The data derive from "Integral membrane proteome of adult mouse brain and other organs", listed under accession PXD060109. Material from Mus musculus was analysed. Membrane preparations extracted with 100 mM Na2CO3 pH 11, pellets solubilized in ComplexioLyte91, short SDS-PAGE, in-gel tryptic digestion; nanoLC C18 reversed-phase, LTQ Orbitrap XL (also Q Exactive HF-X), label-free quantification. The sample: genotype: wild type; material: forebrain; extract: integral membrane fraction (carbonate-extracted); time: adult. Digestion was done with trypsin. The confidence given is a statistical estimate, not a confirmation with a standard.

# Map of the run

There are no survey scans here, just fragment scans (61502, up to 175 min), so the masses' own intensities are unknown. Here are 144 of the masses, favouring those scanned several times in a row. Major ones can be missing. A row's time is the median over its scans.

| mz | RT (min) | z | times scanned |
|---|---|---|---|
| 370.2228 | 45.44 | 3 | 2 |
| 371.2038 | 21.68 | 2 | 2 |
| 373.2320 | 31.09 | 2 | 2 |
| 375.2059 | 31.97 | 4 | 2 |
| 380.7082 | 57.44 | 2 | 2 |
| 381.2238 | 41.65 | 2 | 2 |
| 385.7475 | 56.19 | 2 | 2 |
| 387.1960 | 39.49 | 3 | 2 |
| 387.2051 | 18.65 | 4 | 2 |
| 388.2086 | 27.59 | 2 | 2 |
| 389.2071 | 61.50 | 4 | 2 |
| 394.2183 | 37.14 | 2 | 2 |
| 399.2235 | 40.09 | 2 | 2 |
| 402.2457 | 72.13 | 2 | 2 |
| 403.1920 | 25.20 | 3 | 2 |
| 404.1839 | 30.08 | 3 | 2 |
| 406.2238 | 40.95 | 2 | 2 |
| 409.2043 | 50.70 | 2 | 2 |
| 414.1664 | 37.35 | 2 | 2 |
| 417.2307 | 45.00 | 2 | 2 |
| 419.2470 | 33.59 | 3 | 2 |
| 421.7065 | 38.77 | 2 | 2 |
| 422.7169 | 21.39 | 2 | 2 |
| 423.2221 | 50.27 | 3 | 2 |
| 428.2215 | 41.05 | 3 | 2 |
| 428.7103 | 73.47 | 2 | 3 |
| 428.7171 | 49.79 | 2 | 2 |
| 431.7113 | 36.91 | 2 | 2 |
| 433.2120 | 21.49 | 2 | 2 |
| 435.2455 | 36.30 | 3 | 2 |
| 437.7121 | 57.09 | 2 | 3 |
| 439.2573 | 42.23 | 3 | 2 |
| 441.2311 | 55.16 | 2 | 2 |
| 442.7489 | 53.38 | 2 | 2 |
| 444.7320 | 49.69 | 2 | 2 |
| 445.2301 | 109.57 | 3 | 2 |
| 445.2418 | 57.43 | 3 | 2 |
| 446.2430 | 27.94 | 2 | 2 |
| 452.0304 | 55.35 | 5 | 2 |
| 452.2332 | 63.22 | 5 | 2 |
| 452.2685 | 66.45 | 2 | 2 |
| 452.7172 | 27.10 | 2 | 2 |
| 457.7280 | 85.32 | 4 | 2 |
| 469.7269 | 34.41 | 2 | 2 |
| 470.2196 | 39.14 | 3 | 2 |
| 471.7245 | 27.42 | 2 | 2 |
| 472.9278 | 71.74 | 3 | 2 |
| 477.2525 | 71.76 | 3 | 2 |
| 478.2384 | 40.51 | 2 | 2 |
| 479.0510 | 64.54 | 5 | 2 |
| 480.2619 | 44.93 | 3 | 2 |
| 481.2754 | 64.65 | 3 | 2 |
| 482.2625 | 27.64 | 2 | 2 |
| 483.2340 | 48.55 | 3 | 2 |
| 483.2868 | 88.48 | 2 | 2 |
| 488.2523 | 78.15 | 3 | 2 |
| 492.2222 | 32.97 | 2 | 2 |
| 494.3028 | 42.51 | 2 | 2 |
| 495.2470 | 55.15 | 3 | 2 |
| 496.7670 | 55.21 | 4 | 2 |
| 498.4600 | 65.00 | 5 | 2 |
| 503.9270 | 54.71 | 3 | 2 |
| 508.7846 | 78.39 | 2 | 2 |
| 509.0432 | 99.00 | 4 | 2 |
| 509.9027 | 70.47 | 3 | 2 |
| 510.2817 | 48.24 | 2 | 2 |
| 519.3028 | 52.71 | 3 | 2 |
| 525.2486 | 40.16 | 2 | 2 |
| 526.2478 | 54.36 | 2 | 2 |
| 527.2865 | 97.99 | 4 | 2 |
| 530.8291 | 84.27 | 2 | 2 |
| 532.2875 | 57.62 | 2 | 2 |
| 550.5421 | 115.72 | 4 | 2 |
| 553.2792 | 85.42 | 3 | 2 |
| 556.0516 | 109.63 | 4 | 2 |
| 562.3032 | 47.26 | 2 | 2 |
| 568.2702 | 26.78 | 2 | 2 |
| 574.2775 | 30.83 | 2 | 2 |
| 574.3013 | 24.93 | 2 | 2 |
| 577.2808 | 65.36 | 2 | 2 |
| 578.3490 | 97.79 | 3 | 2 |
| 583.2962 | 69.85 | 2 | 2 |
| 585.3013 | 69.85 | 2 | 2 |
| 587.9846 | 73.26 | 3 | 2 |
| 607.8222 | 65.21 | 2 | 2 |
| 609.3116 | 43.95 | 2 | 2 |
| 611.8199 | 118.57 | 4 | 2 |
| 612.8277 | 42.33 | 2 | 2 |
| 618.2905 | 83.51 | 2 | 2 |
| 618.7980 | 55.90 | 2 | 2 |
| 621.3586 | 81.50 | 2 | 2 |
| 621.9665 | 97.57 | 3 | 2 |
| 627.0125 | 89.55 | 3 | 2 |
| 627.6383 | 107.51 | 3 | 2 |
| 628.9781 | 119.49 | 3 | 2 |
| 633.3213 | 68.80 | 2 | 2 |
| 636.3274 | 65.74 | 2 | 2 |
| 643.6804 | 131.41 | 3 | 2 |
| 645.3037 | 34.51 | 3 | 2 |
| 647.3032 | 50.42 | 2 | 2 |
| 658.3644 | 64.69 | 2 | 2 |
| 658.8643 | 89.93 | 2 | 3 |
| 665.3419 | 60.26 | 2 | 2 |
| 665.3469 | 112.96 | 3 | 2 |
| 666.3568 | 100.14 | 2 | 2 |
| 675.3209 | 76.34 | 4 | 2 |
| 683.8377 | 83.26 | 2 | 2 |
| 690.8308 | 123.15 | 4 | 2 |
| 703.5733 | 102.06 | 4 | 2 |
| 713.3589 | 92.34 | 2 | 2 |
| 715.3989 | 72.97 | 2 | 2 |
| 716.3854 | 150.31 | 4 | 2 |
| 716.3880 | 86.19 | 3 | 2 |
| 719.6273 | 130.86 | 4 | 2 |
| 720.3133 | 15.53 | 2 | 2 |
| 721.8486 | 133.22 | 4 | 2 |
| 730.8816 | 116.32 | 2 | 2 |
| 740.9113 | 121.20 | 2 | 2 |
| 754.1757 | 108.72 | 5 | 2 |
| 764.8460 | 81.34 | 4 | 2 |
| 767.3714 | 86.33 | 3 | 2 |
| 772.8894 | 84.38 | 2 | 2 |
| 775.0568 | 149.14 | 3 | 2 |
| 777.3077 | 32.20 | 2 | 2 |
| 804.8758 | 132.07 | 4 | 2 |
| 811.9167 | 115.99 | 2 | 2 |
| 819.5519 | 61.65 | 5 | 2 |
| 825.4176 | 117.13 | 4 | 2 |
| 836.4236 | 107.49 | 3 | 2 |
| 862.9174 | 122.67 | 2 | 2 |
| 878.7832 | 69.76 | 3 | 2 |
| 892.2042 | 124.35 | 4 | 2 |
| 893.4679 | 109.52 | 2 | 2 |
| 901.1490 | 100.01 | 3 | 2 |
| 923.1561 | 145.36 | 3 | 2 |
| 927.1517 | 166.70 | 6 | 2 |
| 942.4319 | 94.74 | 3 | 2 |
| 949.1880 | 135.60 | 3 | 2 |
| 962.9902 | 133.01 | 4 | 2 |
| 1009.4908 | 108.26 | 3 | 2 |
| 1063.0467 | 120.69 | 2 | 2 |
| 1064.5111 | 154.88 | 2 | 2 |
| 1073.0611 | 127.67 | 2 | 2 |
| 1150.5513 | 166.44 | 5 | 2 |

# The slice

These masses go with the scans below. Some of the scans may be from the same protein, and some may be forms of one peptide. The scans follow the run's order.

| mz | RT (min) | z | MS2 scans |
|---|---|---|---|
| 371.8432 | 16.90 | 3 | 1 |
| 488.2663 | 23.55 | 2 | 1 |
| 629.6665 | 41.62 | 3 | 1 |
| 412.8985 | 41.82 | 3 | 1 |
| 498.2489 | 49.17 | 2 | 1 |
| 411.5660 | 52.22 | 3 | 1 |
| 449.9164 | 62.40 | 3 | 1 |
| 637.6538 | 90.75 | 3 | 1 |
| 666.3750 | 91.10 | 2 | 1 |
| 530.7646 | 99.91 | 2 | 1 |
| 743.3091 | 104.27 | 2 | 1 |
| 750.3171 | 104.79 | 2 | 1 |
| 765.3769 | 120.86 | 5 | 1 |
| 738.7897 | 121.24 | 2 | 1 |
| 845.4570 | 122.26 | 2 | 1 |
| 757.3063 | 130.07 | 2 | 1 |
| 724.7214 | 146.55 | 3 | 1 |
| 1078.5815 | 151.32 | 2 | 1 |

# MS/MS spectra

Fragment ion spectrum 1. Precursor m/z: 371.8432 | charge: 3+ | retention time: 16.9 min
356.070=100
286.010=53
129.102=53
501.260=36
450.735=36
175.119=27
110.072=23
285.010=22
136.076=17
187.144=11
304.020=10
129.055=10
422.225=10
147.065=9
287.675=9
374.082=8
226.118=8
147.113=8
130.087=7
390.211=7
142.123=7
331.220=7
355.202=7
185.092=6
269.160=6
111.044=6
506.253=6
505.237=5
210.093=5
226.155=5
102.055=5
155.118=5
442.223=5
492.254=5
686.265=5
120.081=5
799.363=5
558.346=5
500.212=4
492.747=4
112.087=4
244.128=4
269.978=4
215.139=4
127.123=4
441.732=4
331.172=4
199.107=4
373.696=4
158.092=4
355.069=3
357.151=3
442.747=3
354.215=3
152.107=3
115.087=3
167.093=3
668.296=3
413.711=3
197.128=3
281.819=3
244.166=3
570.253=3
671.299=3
Rank 1: unknown

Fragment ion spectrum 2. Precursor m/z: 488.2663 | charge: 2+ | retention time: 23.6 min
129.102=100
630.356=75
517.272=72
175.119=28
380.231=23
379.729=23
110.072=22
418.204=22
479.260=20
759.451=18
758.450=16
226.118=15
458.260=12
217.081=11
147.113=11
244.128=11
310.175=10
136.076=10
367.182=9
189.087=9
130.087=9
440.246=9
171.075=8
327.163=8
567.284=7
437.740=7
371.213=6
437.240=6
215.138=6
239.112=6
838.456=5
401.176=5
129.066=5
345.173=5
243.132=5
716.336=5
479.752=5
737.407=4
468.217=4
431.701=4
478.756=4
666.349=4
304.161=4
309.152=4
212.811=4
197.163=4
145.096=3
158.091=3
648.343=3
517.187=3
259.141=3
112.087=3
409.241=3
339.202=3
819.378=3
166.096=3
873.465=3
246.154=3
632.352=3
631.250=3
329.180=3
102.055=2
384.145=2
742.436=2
Rank 1: HTTQVVYK (0.85)
Protein: Protocadherin 1 (Pcdh1, Q8CFX3)
Fragment ions: 110.072 [imm H]; 129.102 [y1-H2O]; 130.087 [y1-NH3]; 136.076 [imm Y]; 147.113 [y1]; 239.112 [b2]; 310.175 [y2]; 409.241 [y3]; 468.217 [b4]; 479.260 [p-H2O++]; 479.752 [p-NH3++]; 567.284 [b5]; 648.343 [b6-H2O]; 666.349 [b6]; 737.407 [y6]; 838.456 [y7]

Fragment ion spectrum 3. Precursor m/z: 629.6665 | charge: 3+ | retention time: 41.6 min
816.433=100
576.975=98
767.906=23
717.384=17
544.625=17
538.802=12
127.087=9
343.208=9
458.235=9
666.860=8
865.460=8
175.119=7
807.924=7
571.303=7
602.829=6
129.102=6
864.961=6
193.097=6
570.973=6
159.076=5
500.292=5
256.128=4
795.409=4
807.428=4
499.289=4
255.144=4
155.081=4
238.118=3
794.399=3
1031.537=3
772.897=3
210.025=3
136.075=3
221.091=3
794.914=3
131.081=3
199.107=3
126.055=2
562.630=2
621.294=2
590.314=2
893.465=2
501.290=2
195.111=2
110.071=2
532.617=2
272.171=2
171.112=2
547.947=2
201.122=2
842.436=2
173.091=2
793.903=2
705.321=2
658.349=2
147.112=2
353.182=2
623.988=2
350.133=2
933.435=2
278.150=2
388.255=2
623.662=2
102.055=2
Rank 1: unknown

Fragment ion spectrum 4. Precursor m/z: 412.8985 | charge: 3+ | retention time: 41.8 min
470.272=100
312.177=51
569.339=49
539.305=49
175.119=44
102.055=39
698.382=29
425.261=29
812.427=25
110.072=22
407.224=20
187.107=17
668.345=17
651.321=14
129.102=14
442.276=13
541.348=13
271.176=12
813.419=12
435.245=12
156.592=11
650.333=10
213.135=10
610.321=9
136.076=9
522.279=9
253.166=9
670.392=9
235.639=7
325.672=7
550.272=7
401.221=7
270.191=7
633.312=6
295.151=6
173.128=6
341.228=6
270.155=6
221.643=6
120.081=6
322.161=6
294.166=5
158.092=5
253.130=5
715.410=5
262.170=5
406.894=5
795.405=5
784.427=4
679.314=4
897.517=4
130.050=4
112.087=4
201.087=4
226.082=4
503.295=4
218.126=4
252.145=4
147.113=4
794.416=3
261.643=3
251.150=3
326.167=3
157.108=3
Rank 1: LRAEVENLHR (0.99)
Protein: Myelin-oligodendrocyte glycoprotein (Mog, Q61885)
Fragment ions: 102.055 [imm E]; 110.072 [imm H]; 112.087 [imm R-NH3]; 156.592 [y2++]; 157.108 [y1-H2O]; 158.092 [y1-NH3]; 175.119 [y1]; 201.087 [int. AE]; 213.135 [y3++]; 235.639 [b4++]; 251.150 [int. LH]; 253.166 [b2-NH3]; 261.643 [y4-NH3++]; 270.155 [y4++]; 270.191 [b2]; 294.166 [y2-H2O]; 295.151 [y2-NH3]; 312.177 [y2]; 325.672 [y5-H2O++]; 326.167 [y5-NH3++]; 341.228 [b3]; 406.894 [p-H2O+++]; 407.224 [p-NH3+++]; 425.261 [y3]; 442.276 [a4]; 470.272 [b4]; 522.279 [y4-NH3]; 539.305 [y4]; 541.348 [a5]; 569.339 [b5]; 650.333 [y5-H2O]; 651.321 [y5-NH3]; 668.345 [y5]; 670.392 [a6]; 698.382 [b6]; 784.427 [a7]; 794.416 [b7-H2O]; 795.405 [b7-NH3]; 812.427 [b7]

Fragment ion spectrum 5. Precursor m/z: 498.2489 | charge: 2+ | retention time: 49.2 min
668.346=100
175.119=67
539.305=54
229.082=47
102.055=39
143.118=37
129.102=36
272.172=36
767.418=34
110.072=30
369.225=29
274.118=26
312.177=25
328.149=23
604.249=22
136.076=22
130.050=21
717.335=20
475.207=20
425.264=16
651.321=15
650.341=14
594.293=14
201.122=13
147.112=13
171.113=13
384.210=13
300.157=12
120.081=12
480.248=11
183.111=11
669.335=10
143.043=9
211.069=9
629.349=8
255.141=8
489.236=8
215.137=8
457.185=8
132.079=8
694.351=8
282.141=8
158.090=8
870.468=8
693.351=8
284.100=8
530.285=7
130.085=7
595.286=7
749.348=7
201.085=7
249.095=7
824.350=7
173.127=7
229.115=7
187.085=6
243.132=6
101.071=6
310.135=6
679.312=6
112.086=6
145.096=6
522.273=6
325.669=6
Relative to scan 4, this peptide measures about 241.19 Da lighter. The peaks in common include that scan's y1, y2, y3, y4 and y5. Moved by the same mass: that scan's b4 to 229.082 (b2 here), b5 to 328.149 (b3 here).
Rank 1: (+27.99)-AEVENLHR (0.90)
Protein: Myelin-oligodendrocyte glycoprotein (Mog, Q61885)
Fragment ions: 102.055 [imm E]; 110.072 [imm H]; 112.086 [imm R-NH3]; 158.090 [y1-NH3]; 175.119 [y1]; 201.085 [a2]; 211.069 [b2-H2O]; 229.082 [b2]; 300.157 [a3]; 310.135 [b3-H2O]; 312.177 [y2]; 325.669 [y5-H2O++]; 328.149 [b3]; 384.210 [y6++]; 425.264 [y3]; 489.236 [p-H2O++]; 522.273 [y4-NH3]; 539.305 [y4]; 650.341 [y5-H2O]; 651.321 [y5-NH3]; 668.346 [y5]; 767.418 [y6]

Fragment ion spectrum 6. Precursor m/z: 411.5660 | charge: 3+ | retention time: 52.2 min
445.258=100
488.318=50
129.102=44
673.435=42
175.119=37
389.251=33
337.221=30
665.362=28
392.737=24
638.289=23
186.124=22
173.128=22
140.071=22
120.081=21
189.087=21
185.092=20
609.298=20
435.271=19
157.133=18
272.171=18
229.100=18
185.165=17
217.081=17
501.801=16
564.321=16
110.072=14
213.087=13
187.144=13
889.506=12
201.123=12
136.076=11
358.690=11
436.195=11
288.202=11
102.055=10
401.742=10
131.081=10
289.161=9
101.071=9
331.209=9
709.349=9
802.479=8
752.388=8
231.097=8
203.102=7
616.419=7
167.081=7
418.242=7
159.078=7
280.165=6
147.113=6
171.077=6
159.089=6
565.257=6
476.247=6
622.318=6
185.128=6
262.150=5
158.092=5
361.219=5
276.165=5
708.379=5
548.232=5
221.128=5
Rank 1: ETISEGKVTLR (0.99)
Protein: Myelin-oligodendrocyte glycoprotein (Mog, Q61885)
Fragment ions: 102.055 [a1]; 158.092 [y1-NH3]; 173.128 [int. IS-CO]; 175.119 [y1]; 186.124 [y3-H2O++]; 189.087 [int. SE-CO]; 201.123 [int. IS]; 203.102 [a2]; 213.087 [b2-H2O]; 217.081 [int. SE]; 231.097 [b2]; 288.202 [y2]; 337.221 [y6++]; 389.251 [y3]; 392.737 [y7-H2O++]; 401.742 [y7++]; 445.258 [y8++]; 488.318 [y4]; 501.801 [y9++]; 616.419 [y5]; 673.435 [y6]; 802.479 [y7]; 889.506 [y8]

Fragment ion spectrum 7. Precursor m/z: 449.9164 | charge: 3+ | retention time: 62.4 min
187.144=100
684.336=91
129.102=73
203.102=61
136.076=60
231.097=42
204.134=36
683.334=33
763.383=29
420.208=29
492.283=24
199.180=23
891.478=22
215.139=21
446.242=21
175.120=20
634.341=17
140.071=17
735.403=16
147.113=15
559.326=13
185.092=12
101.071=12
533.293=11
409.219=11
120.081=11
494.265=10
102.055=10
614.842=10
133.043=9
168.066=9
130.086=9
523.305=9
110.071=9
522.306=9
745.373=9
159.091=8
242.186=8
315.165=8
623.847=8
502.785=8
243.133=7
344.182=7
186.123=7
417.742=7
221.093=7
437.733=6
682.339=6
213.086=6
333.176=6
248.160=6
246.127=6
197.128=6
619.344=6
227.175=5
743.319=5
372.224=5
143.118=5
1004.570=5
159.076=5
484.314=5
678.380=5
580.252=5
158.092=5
Rank 1: TELLKETISEGK (0.99)
Protein: Myelin-oligodendrocyte glycoprotein (Mog, Q61885)
Fragment ions: 102.055 [imm E]; 129.102 [y1-H2O]; 130.086 [y1-NH3]; 147.113 [y1]; 186.123 [y2-H2O]; 203.102 [a2]; 204.134 [y2]; 213.086 [b2-H2O]; 231.097 [b2]; 315.165 [y3-H2O]; 333.176 [y3]; 344.182 [b3]; 420.208 [y4]; 437.733 [y8-NH3++]; 446.242 [y8++]; 484.314 [int. ELLK]; 502.785 [y9++]; 533.293 [y5]; 559.326 [y10++]; 614.842 [y11-H2O++]; 623.847 [y11++]; 634.341 [y6]; 745.373 [y7-H2O]; 763.383 [y7]; 891.478 [y8]; 1004.570 [y9]

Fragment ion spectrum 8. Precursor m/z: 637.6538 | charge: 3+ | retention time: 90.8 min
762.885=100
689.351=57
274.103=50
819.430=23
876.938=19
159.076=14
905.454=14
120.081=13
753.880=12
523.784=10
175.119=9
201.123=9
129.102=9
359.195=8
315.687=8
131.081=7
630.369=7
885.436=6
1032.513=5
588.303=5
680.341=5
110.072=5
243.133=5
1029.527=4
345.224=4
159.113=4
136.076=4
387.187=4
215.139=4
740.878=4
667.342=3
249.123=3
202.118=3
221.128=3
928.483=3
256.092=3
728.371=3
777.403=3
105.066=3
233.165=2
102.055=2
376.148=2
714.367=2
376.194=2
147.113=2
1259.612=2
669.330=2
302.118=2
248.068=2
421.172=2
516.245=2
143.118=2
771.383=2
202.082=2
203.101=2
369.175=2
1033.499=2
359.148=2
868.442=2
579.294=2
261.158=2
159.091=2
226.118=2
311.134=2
Rank 1: TGDIFTTETSIDREGLR (0.99)
Protein: Protocadherin 1 (Pcdh1, Q8CFX3)
Fragment ions: 102.055 [imm E]; 120.081 [imm F]; 131.081 [a2]; 159.076 [b2]; 175.119 [y1]; 201.123 [int. SI]; 203.101 [int. TT]; 221.128 [int. FT-CO]; 233.165 [int. IF-CO]; 249.123 [int. FT]; 256.092 [b3-H2O]; 261.158 [int. IF]; 274.103 [b3]; 315.687 [y5++]; 345.224 [y3]; 359.195 [a4]; 369.175 [b4-H2O]; 387.187 [b4]; 516.245 [b5-H2O]; 523.784 [y9++]; 579.294 [y10-H2O++]; 588.303 [y10++]; 630.369 [y5]; 680.341 [y12-H2O++]; 689.351 [y12++]; 728.371 [y6-NH3]; 753.880 [y13-H2O++]; 762.885 [y13++]; 819.430 [y14++]; 876.938 [y15++]; 905.454 [y16++]; 928.483 [y8-NH3]; 1029.527 [y9-NH3]; 1259.612 [y11-NH3]

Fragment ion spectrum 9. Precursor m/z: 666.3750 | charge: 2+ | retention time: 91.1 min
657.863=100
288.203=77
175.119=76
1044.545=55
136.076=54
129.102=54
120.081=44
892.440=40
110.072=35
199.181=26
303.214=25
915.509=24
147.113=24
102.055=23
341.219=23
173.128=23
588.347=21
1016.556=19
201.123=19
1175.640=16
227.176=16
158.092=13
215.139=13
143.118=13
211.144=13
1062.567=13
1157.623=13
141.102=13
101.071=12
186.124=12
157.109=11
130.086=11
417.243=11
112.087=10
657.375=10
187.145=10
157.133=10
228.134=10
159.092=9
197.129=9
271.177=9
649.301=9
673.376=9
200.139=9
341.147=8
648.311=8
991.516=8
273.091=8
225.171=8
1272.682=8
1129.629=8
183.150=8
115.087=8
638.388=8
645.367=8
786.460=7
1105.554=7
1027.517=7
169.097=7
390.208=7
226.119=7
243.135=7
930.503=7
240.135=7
Rank 1: RLAGQFLEELR (0.99)
Protein: Myelin-oligodendrocyte glycoprotein (Mog, Q61885)
Fragment ions: 101.071 [imm Q]; 102.055 [imm E]; 112.087 [imm R-NH3]; 120.081 [imm F]; 157.109 [y1-H2O]; 158.092 [y1-NH3]; 175.119 [y1]; 215.139 [int. LE-CO]; 243.135 [int. LE]; 271.177 [y2-NH3]; 288.203 [y2]; 417.243 [y3]; 657.375 [p-H2O++]; 657.863 [p-NH3++]; 673.376 [b6]; 786.460 [b7]; 915.509 [b8]; 991.516 [y8]; 1016.556 [a9]; 1027.517 [b9-NH3]; 1044.545 [b9]; 1062.567 [y9]; 1129.629 [a10]; 1157.623 [b10]; 1175.640 [y10]

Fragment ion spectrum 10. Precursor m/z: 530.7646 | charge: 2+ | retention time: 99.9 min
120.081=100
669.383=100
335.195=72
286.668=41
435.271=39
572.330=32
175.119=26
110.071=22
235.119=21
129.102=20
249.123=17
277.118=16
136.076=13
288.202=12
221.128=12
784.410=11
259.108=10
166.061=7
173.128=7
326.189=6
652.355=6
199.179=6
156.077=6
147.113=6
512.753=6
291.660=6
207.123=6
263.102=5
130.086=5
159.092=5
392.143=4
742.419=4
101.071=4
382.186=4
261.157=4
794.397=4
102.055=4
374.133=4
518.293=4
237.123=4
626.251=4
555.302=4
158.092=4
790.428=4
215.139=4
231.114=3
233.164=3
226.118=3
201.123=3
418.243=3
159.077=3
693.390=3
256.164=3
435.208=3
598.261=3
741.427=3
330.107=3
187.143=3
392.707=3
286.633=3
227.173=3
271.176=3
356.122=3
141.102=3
Rank 1: (+27.99)-TFDPHFLR (0.90)
Protein: Myelin-oligodendrocyte glycoprotein (Mog, Q61885)
Fragment ions: 102.055 [a1]; 110.071 [imm H]; 120.081 [imm F]; 158.092 [y1-NH3]; 175.119 [y1]; 207.123 [int. PH-CO]; 233.164 [int. FL-CO]; 235.119 [int. PH]; 249.123 [a2]; 259.108 [b2-H2O]; 261.157 [int. FL]; 263.102 [int. FD]; 271.176 [y2-NH3]; 277.118 [b2]; 286.668 [y4++]; 288.202 [y2]; 335.195 [y5++]; 374.133 [b3-H2O]; 382.186 [int. PHF]; 392.143 [b3]; 392.707 [y6++]; 418.243 [y3-NH3]; 435.271 [y3]; 555.302 [y4-NH3]; 572.330 [y4]; 598.261 [a5]; 626.251 [b5]; 652.355 [y5-NH3]; 669.383 [y5]; 784.410 [y6]

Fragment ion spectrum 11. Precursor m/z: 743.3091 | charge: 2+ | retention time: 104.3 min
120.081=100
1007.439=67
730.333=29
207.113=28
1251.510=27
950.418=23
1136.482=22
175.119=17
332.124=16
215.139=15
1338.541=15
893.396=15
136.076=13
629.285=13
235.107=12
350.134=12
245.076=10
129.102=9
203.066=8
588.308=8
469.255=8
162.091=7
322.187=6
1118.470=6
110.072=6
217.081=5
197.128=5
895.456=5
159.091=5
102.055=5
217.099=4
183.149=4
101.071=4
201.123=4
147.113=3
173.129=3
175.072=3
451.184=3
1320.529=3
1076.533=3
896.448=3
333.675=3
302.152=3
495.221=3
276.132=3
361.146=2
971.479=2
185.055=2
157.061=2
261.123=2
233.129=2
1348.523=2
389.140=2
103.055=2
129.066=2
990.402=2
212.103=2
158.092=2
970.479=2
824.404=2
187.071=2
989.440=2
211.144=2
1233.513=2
Rank 1: FSDEGGYTC(+57.02)FFR (0.99)
Protein: Myelin-oligodendrocyte glycoprotein (Mog, Q61885)
Fragment ions: 102.055 [imm E]; 120.081 [imm F]; 136.076 [imm Y]; 158.092 [y1-NH3]; 175.072 [int. SD-CO]; 175.119 [y1]; 185.055 [int. SD-H2O]; 187.071 [int. EG]; 203.066 [int. SD]; 207.113 [a2]; 217.081 [int. DE-CO]; 217.099 [b2-H2O]; 235.107 [b2]; 245.076 [int. DE]; 322.187 [y2]; 332.124 [b3-H2O]; 350.134 [b3]; 469.255 [y3]; 495.221 [y8-H2O++]; 629.285 [y4]; 730.333 [y5]; 893.396 [y6]; 950.418 [y7]; 1007.439 [y8]; 1118.470 [y9-H2O]; 1136.482 [y9]; 1251.510 [y10]; 1320.529 [y11-H2O]; 1338.541 [y11]

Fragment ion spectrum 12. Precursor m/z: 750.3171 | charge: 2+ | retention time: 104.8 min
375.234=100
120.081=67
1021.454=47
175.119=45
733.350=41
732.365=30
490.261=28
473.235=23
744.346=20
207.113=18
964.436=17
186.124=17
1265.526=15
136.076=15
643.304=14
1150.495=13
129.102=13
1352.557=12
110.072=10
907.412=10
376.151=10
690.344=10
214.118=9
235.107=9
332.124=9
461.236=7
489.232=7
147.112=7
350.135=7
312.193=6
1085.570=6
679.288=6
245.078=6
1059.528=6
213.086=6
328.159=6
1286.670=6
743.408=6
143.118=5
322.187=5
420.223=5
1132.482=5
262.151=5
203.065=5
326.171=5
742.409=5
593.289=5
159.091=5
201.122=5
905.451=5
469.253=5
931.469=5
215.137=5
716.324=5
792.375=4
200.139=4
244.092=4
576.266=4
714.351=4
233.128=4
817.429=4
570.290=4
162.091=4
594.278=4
Against scan 11, the neutral mass is about 14.02 Da heavier. Recurring here: that scan's b2, b3, y1, y2 and y3. Moved by the same mass: that scan's y4 to 643.304, y5 to 744.346, y6 to 907.412, y7 to 964.436, y8 to 1021.454.
Rank 1: FSDEGGYTC(+71.04)FFR (0.90)
Protein: Myelin-oligodendrocyte glycoprotein (Mog, Q61885)
Fragment ions: 120.081 [imm F]; 136.076 [imm Y]; 175.119 [y1]; 203.065 [int. SD]; 207.113 [a2]; 235.107 [b2]; 244.092 [int. EGG]; 245.078 [int. DE]; 322.187 [y2]; 332.124 [b3-H2O]; 350.135 [b3]; 469.253 [y3]; 643.304 [y4]; 744.346 [y5]; 907.412 [y6]; 964.436 [y7]; 1021.454 [y8]; 1132.482 [y9-H2O]; 1150.495 [y9]; 1265.526 [y10]; 1352.557 [y11]

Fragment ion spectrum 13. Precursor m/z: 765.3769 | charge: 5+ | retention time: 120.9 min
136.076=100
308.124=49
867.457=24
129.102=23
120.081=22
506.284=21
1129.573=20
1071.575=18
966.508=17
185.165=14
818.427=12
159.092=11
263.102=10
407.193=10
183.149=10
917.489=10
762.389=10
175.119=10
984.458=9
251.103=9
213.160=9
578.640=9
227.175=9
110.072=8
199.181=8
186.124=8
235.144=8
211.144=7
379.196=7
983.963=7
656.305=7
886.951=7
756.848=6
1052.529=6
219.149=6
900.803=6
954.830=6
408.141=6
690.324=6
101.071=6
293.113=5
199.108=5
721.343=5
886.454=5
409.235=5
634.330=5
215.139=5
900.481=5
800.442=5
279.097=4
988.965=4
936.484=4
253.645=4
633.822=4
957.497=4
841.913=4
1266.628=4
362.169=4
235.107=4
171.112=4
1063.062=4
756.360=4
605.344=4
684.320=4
Rank 1: SGYVFDYEYDWAGKPLPTPIGTVHPDVPSQPPHR (0.90)
Protein: Casein kinase I isoform gamma-2 (Csnk1g2, Q8BVP5)
Fragment ions: 101.071 [imm Q]; 110.072 [imm H]; 120.081 [imm F]; 136.076 [imm Y]; 159.092 [imm W]; 171.112 [int. IG]; 175.119 [y1]; 183.149 [int. PL-CO]; 186.124 [int. GK]; 199.108 [int. PT]; 211.144 [int. PL]; 235.107 [int. FD-CO]; 251.103 [int. DY-CO]; 253.645 [y4++]; 263.102 [int. FD]; 279.097 [int. DY]; 293.113 [int. YE]; 308.124 [b3]; 362.169 [int. VFD]; 379.196 [a4]; 407.193 [b4]; 408.141 [int. DYE]; 409.235 [y3]; 506.284 [y4]; 578.640 [y16+++]; 605.344 [int. PIGTVH]; 633.822 [y11++]; 762.389 [y14++]; 818.427 [y7]; 867.457 [y16++]; 900.481 [y25+++]; 917.489 [y8]; 954.830 [y26+++]; 957.497 [y18-H2O++]; 966.508 [y18++]; 1063.062 [y20-NH3++]; 1071.575 [y20++]; 1129.573 [y10]; 1266.628 [y11]

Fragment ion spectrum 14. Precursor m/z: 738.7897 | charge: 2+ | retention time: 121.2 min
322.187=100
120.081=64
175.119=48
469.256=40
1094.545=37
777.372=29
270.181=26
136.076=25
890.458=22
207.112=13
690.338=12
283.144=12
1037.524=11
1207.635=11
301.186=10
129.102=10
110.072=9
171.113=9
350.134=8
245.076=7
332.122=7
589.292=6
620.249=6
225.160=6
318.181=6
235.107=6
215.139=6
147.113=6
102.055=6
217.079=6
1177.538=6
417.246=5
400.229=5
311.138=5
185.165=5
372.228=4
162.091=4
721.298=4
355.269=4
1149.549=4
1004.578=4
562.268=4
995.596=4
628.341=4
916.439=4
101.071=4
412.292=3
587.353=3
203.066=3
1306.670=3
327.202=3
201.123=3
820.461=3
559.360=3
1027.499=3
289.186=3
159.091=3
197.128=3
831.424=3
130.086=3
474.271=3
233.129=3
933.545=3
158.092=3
Relative to scan 11, the neutral mass is about 9.04 Da lighter. Recurring here: scan 11's b2, b3, y1, y2 and y3. Shifted by that mass: that scan's y4 to 620.249, y5 to 721.298.
Rank 1: FSDEGGYTC(+47.98)FFR (0.90)
Protein: Myelin-oligodendrocyte glycoprotein (Mog, Q61885)
Fragment ions: 102.055 [imm E]; 120.081 [imm F]; 136.076 [imm Y]; 158.092 [y1-NH3]; 175.119 [y1]; 203.066 [int. SD]; 207.112 [a2]; 235.107 [b2]; 245.076 [int. DE]; 322.187 [y2]; 332.122 [b3-H2O]; 350.134 [b3]; 469.256 [y3]; 620.249 [y4]; 721.298 [y5]

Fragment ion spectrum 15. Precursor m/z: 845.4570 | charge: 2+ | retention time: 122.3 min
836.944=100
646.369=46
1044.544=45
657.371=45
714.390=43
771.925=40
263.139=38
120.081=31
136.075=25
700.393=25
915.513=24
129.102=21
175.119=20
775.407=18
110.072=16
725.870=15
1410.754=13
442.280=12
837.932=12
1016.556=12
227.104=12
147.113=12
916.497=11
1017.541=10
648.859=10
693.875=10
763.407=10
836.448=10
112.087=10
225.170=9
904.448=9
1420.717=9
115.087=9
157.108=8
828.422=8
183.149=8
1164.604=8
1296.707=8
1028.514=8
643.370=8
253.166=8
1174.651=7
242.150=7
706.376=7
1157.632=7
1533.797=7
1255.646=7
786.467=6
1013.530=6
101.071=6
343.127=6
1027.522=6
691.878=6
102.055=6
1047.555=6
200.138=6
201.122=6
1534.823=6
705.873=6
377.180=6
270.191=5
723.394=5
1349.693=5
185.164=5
Relative to scan 9, the neutral mass is about 358.16 Da heavier. The peaks in common include that scan's b7, b8, b9 and b10. Moved by the same mass: that scan's y2 to 646.369 (y5 here), y3 to 775.407 (y6 here), y8 to 1349.693 (y11 here), y9 to 1420.717 (y12 here), y10 to 1533.797 (y13 here).
Rank 1: RLAGQFLEELRNPF (0.99)
Protein: Myelin-oligodendrocyte glycoprotein (Mog, Q61885)
Fragment ions: 101.071 [imm Q]; 102.055 [imm E]; 112.087 [imm R-NH3]; 120.081 [imm F]; 242.150 [int. LAG]; 253.166 [b2-NH3]; 263.139 [y2]; 270.191 [b2]; 377.180 [y3]; 646.369 [y5]; 648.859 [b11-NH3++]; 657.371 [b11++]; 705.873 [b12-NH3++]; 706.376 [b12-NH3++ isotope]; 714.390 [b12++]; 775.407 [y6]; 786.467 [b7]; 836.448 [p-H2O++]; 836.944 [p-NH3++]; 904.448 [y7]; 915.513 [b8]; 1016.556 [a9]; 1017.541 [y8]; 1027.522 [b9-NH3]; 1044.544 [b9]; 1157.632 [b10]; 1164.604 [y9]; 1296.707 [b11-NH3]; 1349.693 [y11]; 1410.754 [b12-NH3]; 1420.717 [y12]; 1533.797 [y13]

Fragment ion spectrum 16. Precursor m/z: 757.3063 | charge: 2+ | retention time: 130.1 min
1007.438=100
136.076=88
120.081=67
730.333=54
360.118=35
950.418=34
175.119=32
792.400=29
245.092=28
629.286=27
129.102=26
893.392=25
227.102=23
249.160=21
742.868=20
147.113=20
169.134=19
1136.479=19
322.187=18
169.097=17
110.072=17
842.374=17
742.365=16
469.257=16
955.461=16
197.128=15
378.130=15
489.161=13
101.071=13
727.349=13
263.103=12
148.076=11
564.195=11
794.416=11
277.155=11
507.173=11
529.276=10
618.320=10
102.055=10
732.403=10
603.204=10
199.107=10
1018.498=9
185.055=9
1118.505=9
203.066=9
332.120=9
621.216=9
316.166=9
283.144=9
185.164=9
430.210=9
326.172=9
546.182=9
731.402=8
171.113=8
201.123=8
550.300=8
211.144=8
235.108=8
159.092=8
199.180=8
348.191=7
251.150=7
Compared with scan 11, this peptide measures about 27.99 Da heavier. The peaks in common include scan 11's y2, y3, y4, y5, y6, y7, y8 and y9. Shifted by that mass: that scan's b2 to 263.103, b3 to 378.130.
Rank 1: (+27.99)-FSDEGGYTC(+57.02)FFR (0.60); alternatively FS(+27.99)DEGGYTC(+57.02)FFR (0.25)
Protein: Myelin-oligodendrocyte glycoprotein (Mog, Q61885)
Fragment ions (best match): 102.055 [imm E]; 120.081 [imm F]; 136.076 [imm Y]; 148.076 [a1]; 175.119 [y1]; 185.055 [int. SD-H2O]; 203.066 [int. SD]; 235.108 [a2]; 245.092 [b2-H2O]; 263.103 [b2]; 322.187 [y2]; 360.118 [b3-H2O]; 378.130 [b3]; 469.257 [y3]; 489.161 [b4-H2O]; 507.173 [b4]; 546.182 [b5-H2O]; 564.195 [b5]; 603.204 [b6-H2O]; 621.216 [b6]; 629.286 [y4]; 730.333 [y5]; 893.392 [y6]; 950.418 [y7]; 1007.438 [y8]; 1136.479 [y9]

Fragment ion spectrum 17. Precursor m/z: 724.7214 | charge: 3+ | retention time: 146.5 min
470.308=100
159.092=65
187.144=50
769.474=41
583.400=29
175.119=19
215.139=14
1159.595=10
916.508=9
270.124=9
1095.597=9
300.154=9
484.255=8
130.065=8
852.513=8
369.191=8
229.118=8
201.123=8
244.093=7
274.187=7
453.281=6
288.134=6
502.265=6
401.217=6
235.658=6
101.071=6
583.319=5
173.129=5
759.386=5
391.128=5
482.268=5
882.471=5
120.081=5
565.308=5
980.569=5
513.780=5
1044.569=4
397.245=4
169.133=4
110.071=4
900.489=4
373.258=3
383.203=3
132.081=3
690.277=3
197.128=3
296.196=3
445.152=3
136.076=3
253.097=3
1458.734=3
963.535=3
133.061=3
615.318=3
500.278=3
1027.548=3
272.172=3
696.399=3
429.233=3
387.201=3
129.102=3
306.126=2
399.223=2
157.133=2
Rank 1: TLWTVLDAIDQM(+15.99)WLPVVR (0.99)
Protein: Phosphoglycerate mutase 1 (Pgam1, Q9DBJ1)
Fragment ions: 101.071 [imm Q]; 159.092 [imm W]; 173.129 [int. TV-CO]; 175.119 [y1]; 187.144 [a2]; 197.128 [b2-H2O]; 201.123 [int. TV]; 215.139 [b2]; 229.118 [int. LD]; 235.658 [y4++]; 244.093 [int. DQ]; 270.124 [int. WT-H2O]; 274.187 [y2]; 288.134 [int. WT]; 296.196 [int. PVV]; 300.154 [int. LDA]; 369.191 [int. WTV-H2O]; 373.258 [y3]; 383.203 [b3-H2O]; 387.201 [int. WTV]; 391.128 [int. DQM(+15.99)]; 399.223 [int. VLDA]; 401.217 [b3]; 429.233 [int. TVLD]; 453.281 [y4-NH3]; 470.308 [y4]; 484.255 [b4-H2O]; 502.265 [b4]; 583.319 [b5-H2O]; 583.400 [y5]; 696.399 [b6-H2O]; 769.474 [y6]; 852.513 [y7-CH4SO]; 882.471 [b8-H2O]; 900.489 [b8]; 916.508 [y7]; 980.569 [y8-CH4SO]; 1027.548 [y8-NH3]; 1044.569 [y8]; 1095.597 [y9-CH4SO]; 1159.595 [y9]; 1458.734 [y12]

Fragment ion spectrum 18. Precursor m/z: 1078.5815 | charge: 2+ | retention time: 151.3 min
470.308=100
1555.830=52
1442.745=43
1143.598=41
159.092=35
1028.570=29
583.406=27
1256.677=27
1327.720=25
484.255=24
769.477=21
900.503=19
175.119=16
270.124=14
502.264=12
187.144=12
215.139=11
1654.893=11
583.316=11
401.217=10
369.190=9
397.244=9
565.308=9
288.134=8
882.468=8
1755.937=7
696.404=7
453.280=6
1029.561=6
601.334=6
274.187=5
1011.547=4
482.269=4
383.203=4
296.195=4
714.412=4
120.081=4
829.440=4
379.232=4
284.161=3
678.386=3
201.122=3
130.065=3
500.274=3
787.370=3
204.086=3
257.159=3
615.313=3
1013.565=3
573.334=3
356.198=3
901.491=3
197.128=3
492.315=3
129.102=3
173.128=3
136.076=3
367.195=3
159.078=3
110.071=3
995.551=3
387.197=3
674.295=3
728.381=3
Relative to scan 17, the neutral mass is about 15.99 Da lighter. Shared peaks include scan 17's b2, b3, b4, y1, y2, y4 and y6. Moved by the same mass: that scan's y7 to 900.503, y8 to 1028.570, y9 to 1143.598, y12 to 1442.745.
Rank 1: TLWTVLDAIDQMWLPVVR (0.99)
Protein: Phosphoglycerate mutase 1 (Pgam1, Q9DBJ1)
Fragment ions: 159.092 [imm W]; 173.128 [int. TV-CO]; 175.119 [y1]; 187.144 [a2]; 197.128 [b2-H2O]; 201.122 [int. TV]; 215.139 [b2]; 257.159 [y2-NH3]; 270.124 [int. WT-H2O]; 274.187 [y2]; 288.134 [int. WT]; 296.195 [int. PVV]; 383.203 [b3-H2O]; 401.217 [b3]; 453.280 [y4-NH3]; 470.308 [y4]; 484.255 [b4-H2O]; 502.264 [b4]; 583.316 [b5-H2O]; 601.334 [b5]; 696.404 [b6-H2O]; 714.412 [b6]; 769.477 [y6]; 829.440 [b7]; 882.468 [b8-H2O]; 900.503 [y7]; 995.551 [b9-H2O]; 1011.547 [y8-NH3]; 1013.565 [b9]; 1028.570 [y8]; 1143.598 [y9]; 1256.677 [y10]; 1327.720 [y11]; 1442.745 [y12]; 1555.830 [y13]; 1654.893 [y14]; 1755.937 [y15]

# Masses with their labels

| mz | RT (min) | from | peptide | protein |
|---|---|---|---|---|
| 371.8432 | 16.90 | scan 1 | unknown | - |
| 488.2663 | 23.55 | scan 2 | HTTQVVYK | Pcdh1 |
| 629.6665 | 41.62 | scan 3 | unknown | - |
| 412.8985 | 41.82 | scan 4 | LRAEVENLHR | Mog |
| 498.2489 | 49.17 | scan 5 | (+27.99)-AEVENLHR | Mog |
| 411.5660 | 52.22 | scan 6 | ETISEGKVTLR | Mog |
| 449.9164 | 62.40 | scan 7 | TELLKETISEGK | Mog |
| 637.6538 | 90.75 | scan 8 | TGDIFTTETSIDREGLR | Pcdh1 |
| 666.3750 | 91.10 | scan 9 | RLAGQFLEELR | Mog |
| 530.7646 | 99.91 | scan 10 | (+27.99)-TFDPHFLR | Mog |
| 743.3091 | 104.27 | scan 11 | FSDEGGYTC(+57.02)FFR | Mog |
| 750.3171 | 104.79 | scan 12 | FSDEGGYTC(+71.04)FFR | Mog |
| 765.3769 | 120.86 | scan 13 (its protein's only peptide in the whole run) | SGYVFDYEYDWAGKPLPTPIGTVHPDVPSQPPHR | Csnk1g2 (rests on one peptide) |
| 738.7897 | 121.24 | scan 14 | FSDEGGYTC(+47.98)FFR | Mog |
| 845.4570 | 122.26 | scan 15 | RLAGQFLEELRNPF | Mog |
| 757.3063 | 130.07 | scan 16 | (+27.99)-FSDEGGYTC(+57.02)FFR (site uncertain) | Mog |
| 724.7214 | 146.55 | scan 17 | TLWTVLDAIDQM(+15.99)WLPVVR | Pgam1 |
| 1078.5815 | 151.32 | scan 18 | TLWTVLDAIDQMWLPVVR | Pgam1 |

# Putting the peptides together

- Scans 2 and 8: 2 peptides of Protocadherin 1 (Pcdh1, Q8CFX3). These scans cover residues 34-41 and 83-99 of its 1038 residues.
- Scans 4, 5, 6, 7, 9, 10, 11, 12, 14, 15 and 16: 8 peptides of Myelin-oligodendrocyte glycoprotein (Mog, Q61885). These scans cover residues 97-112, 118-129, 185-202 and 233-246 of its 246 residues.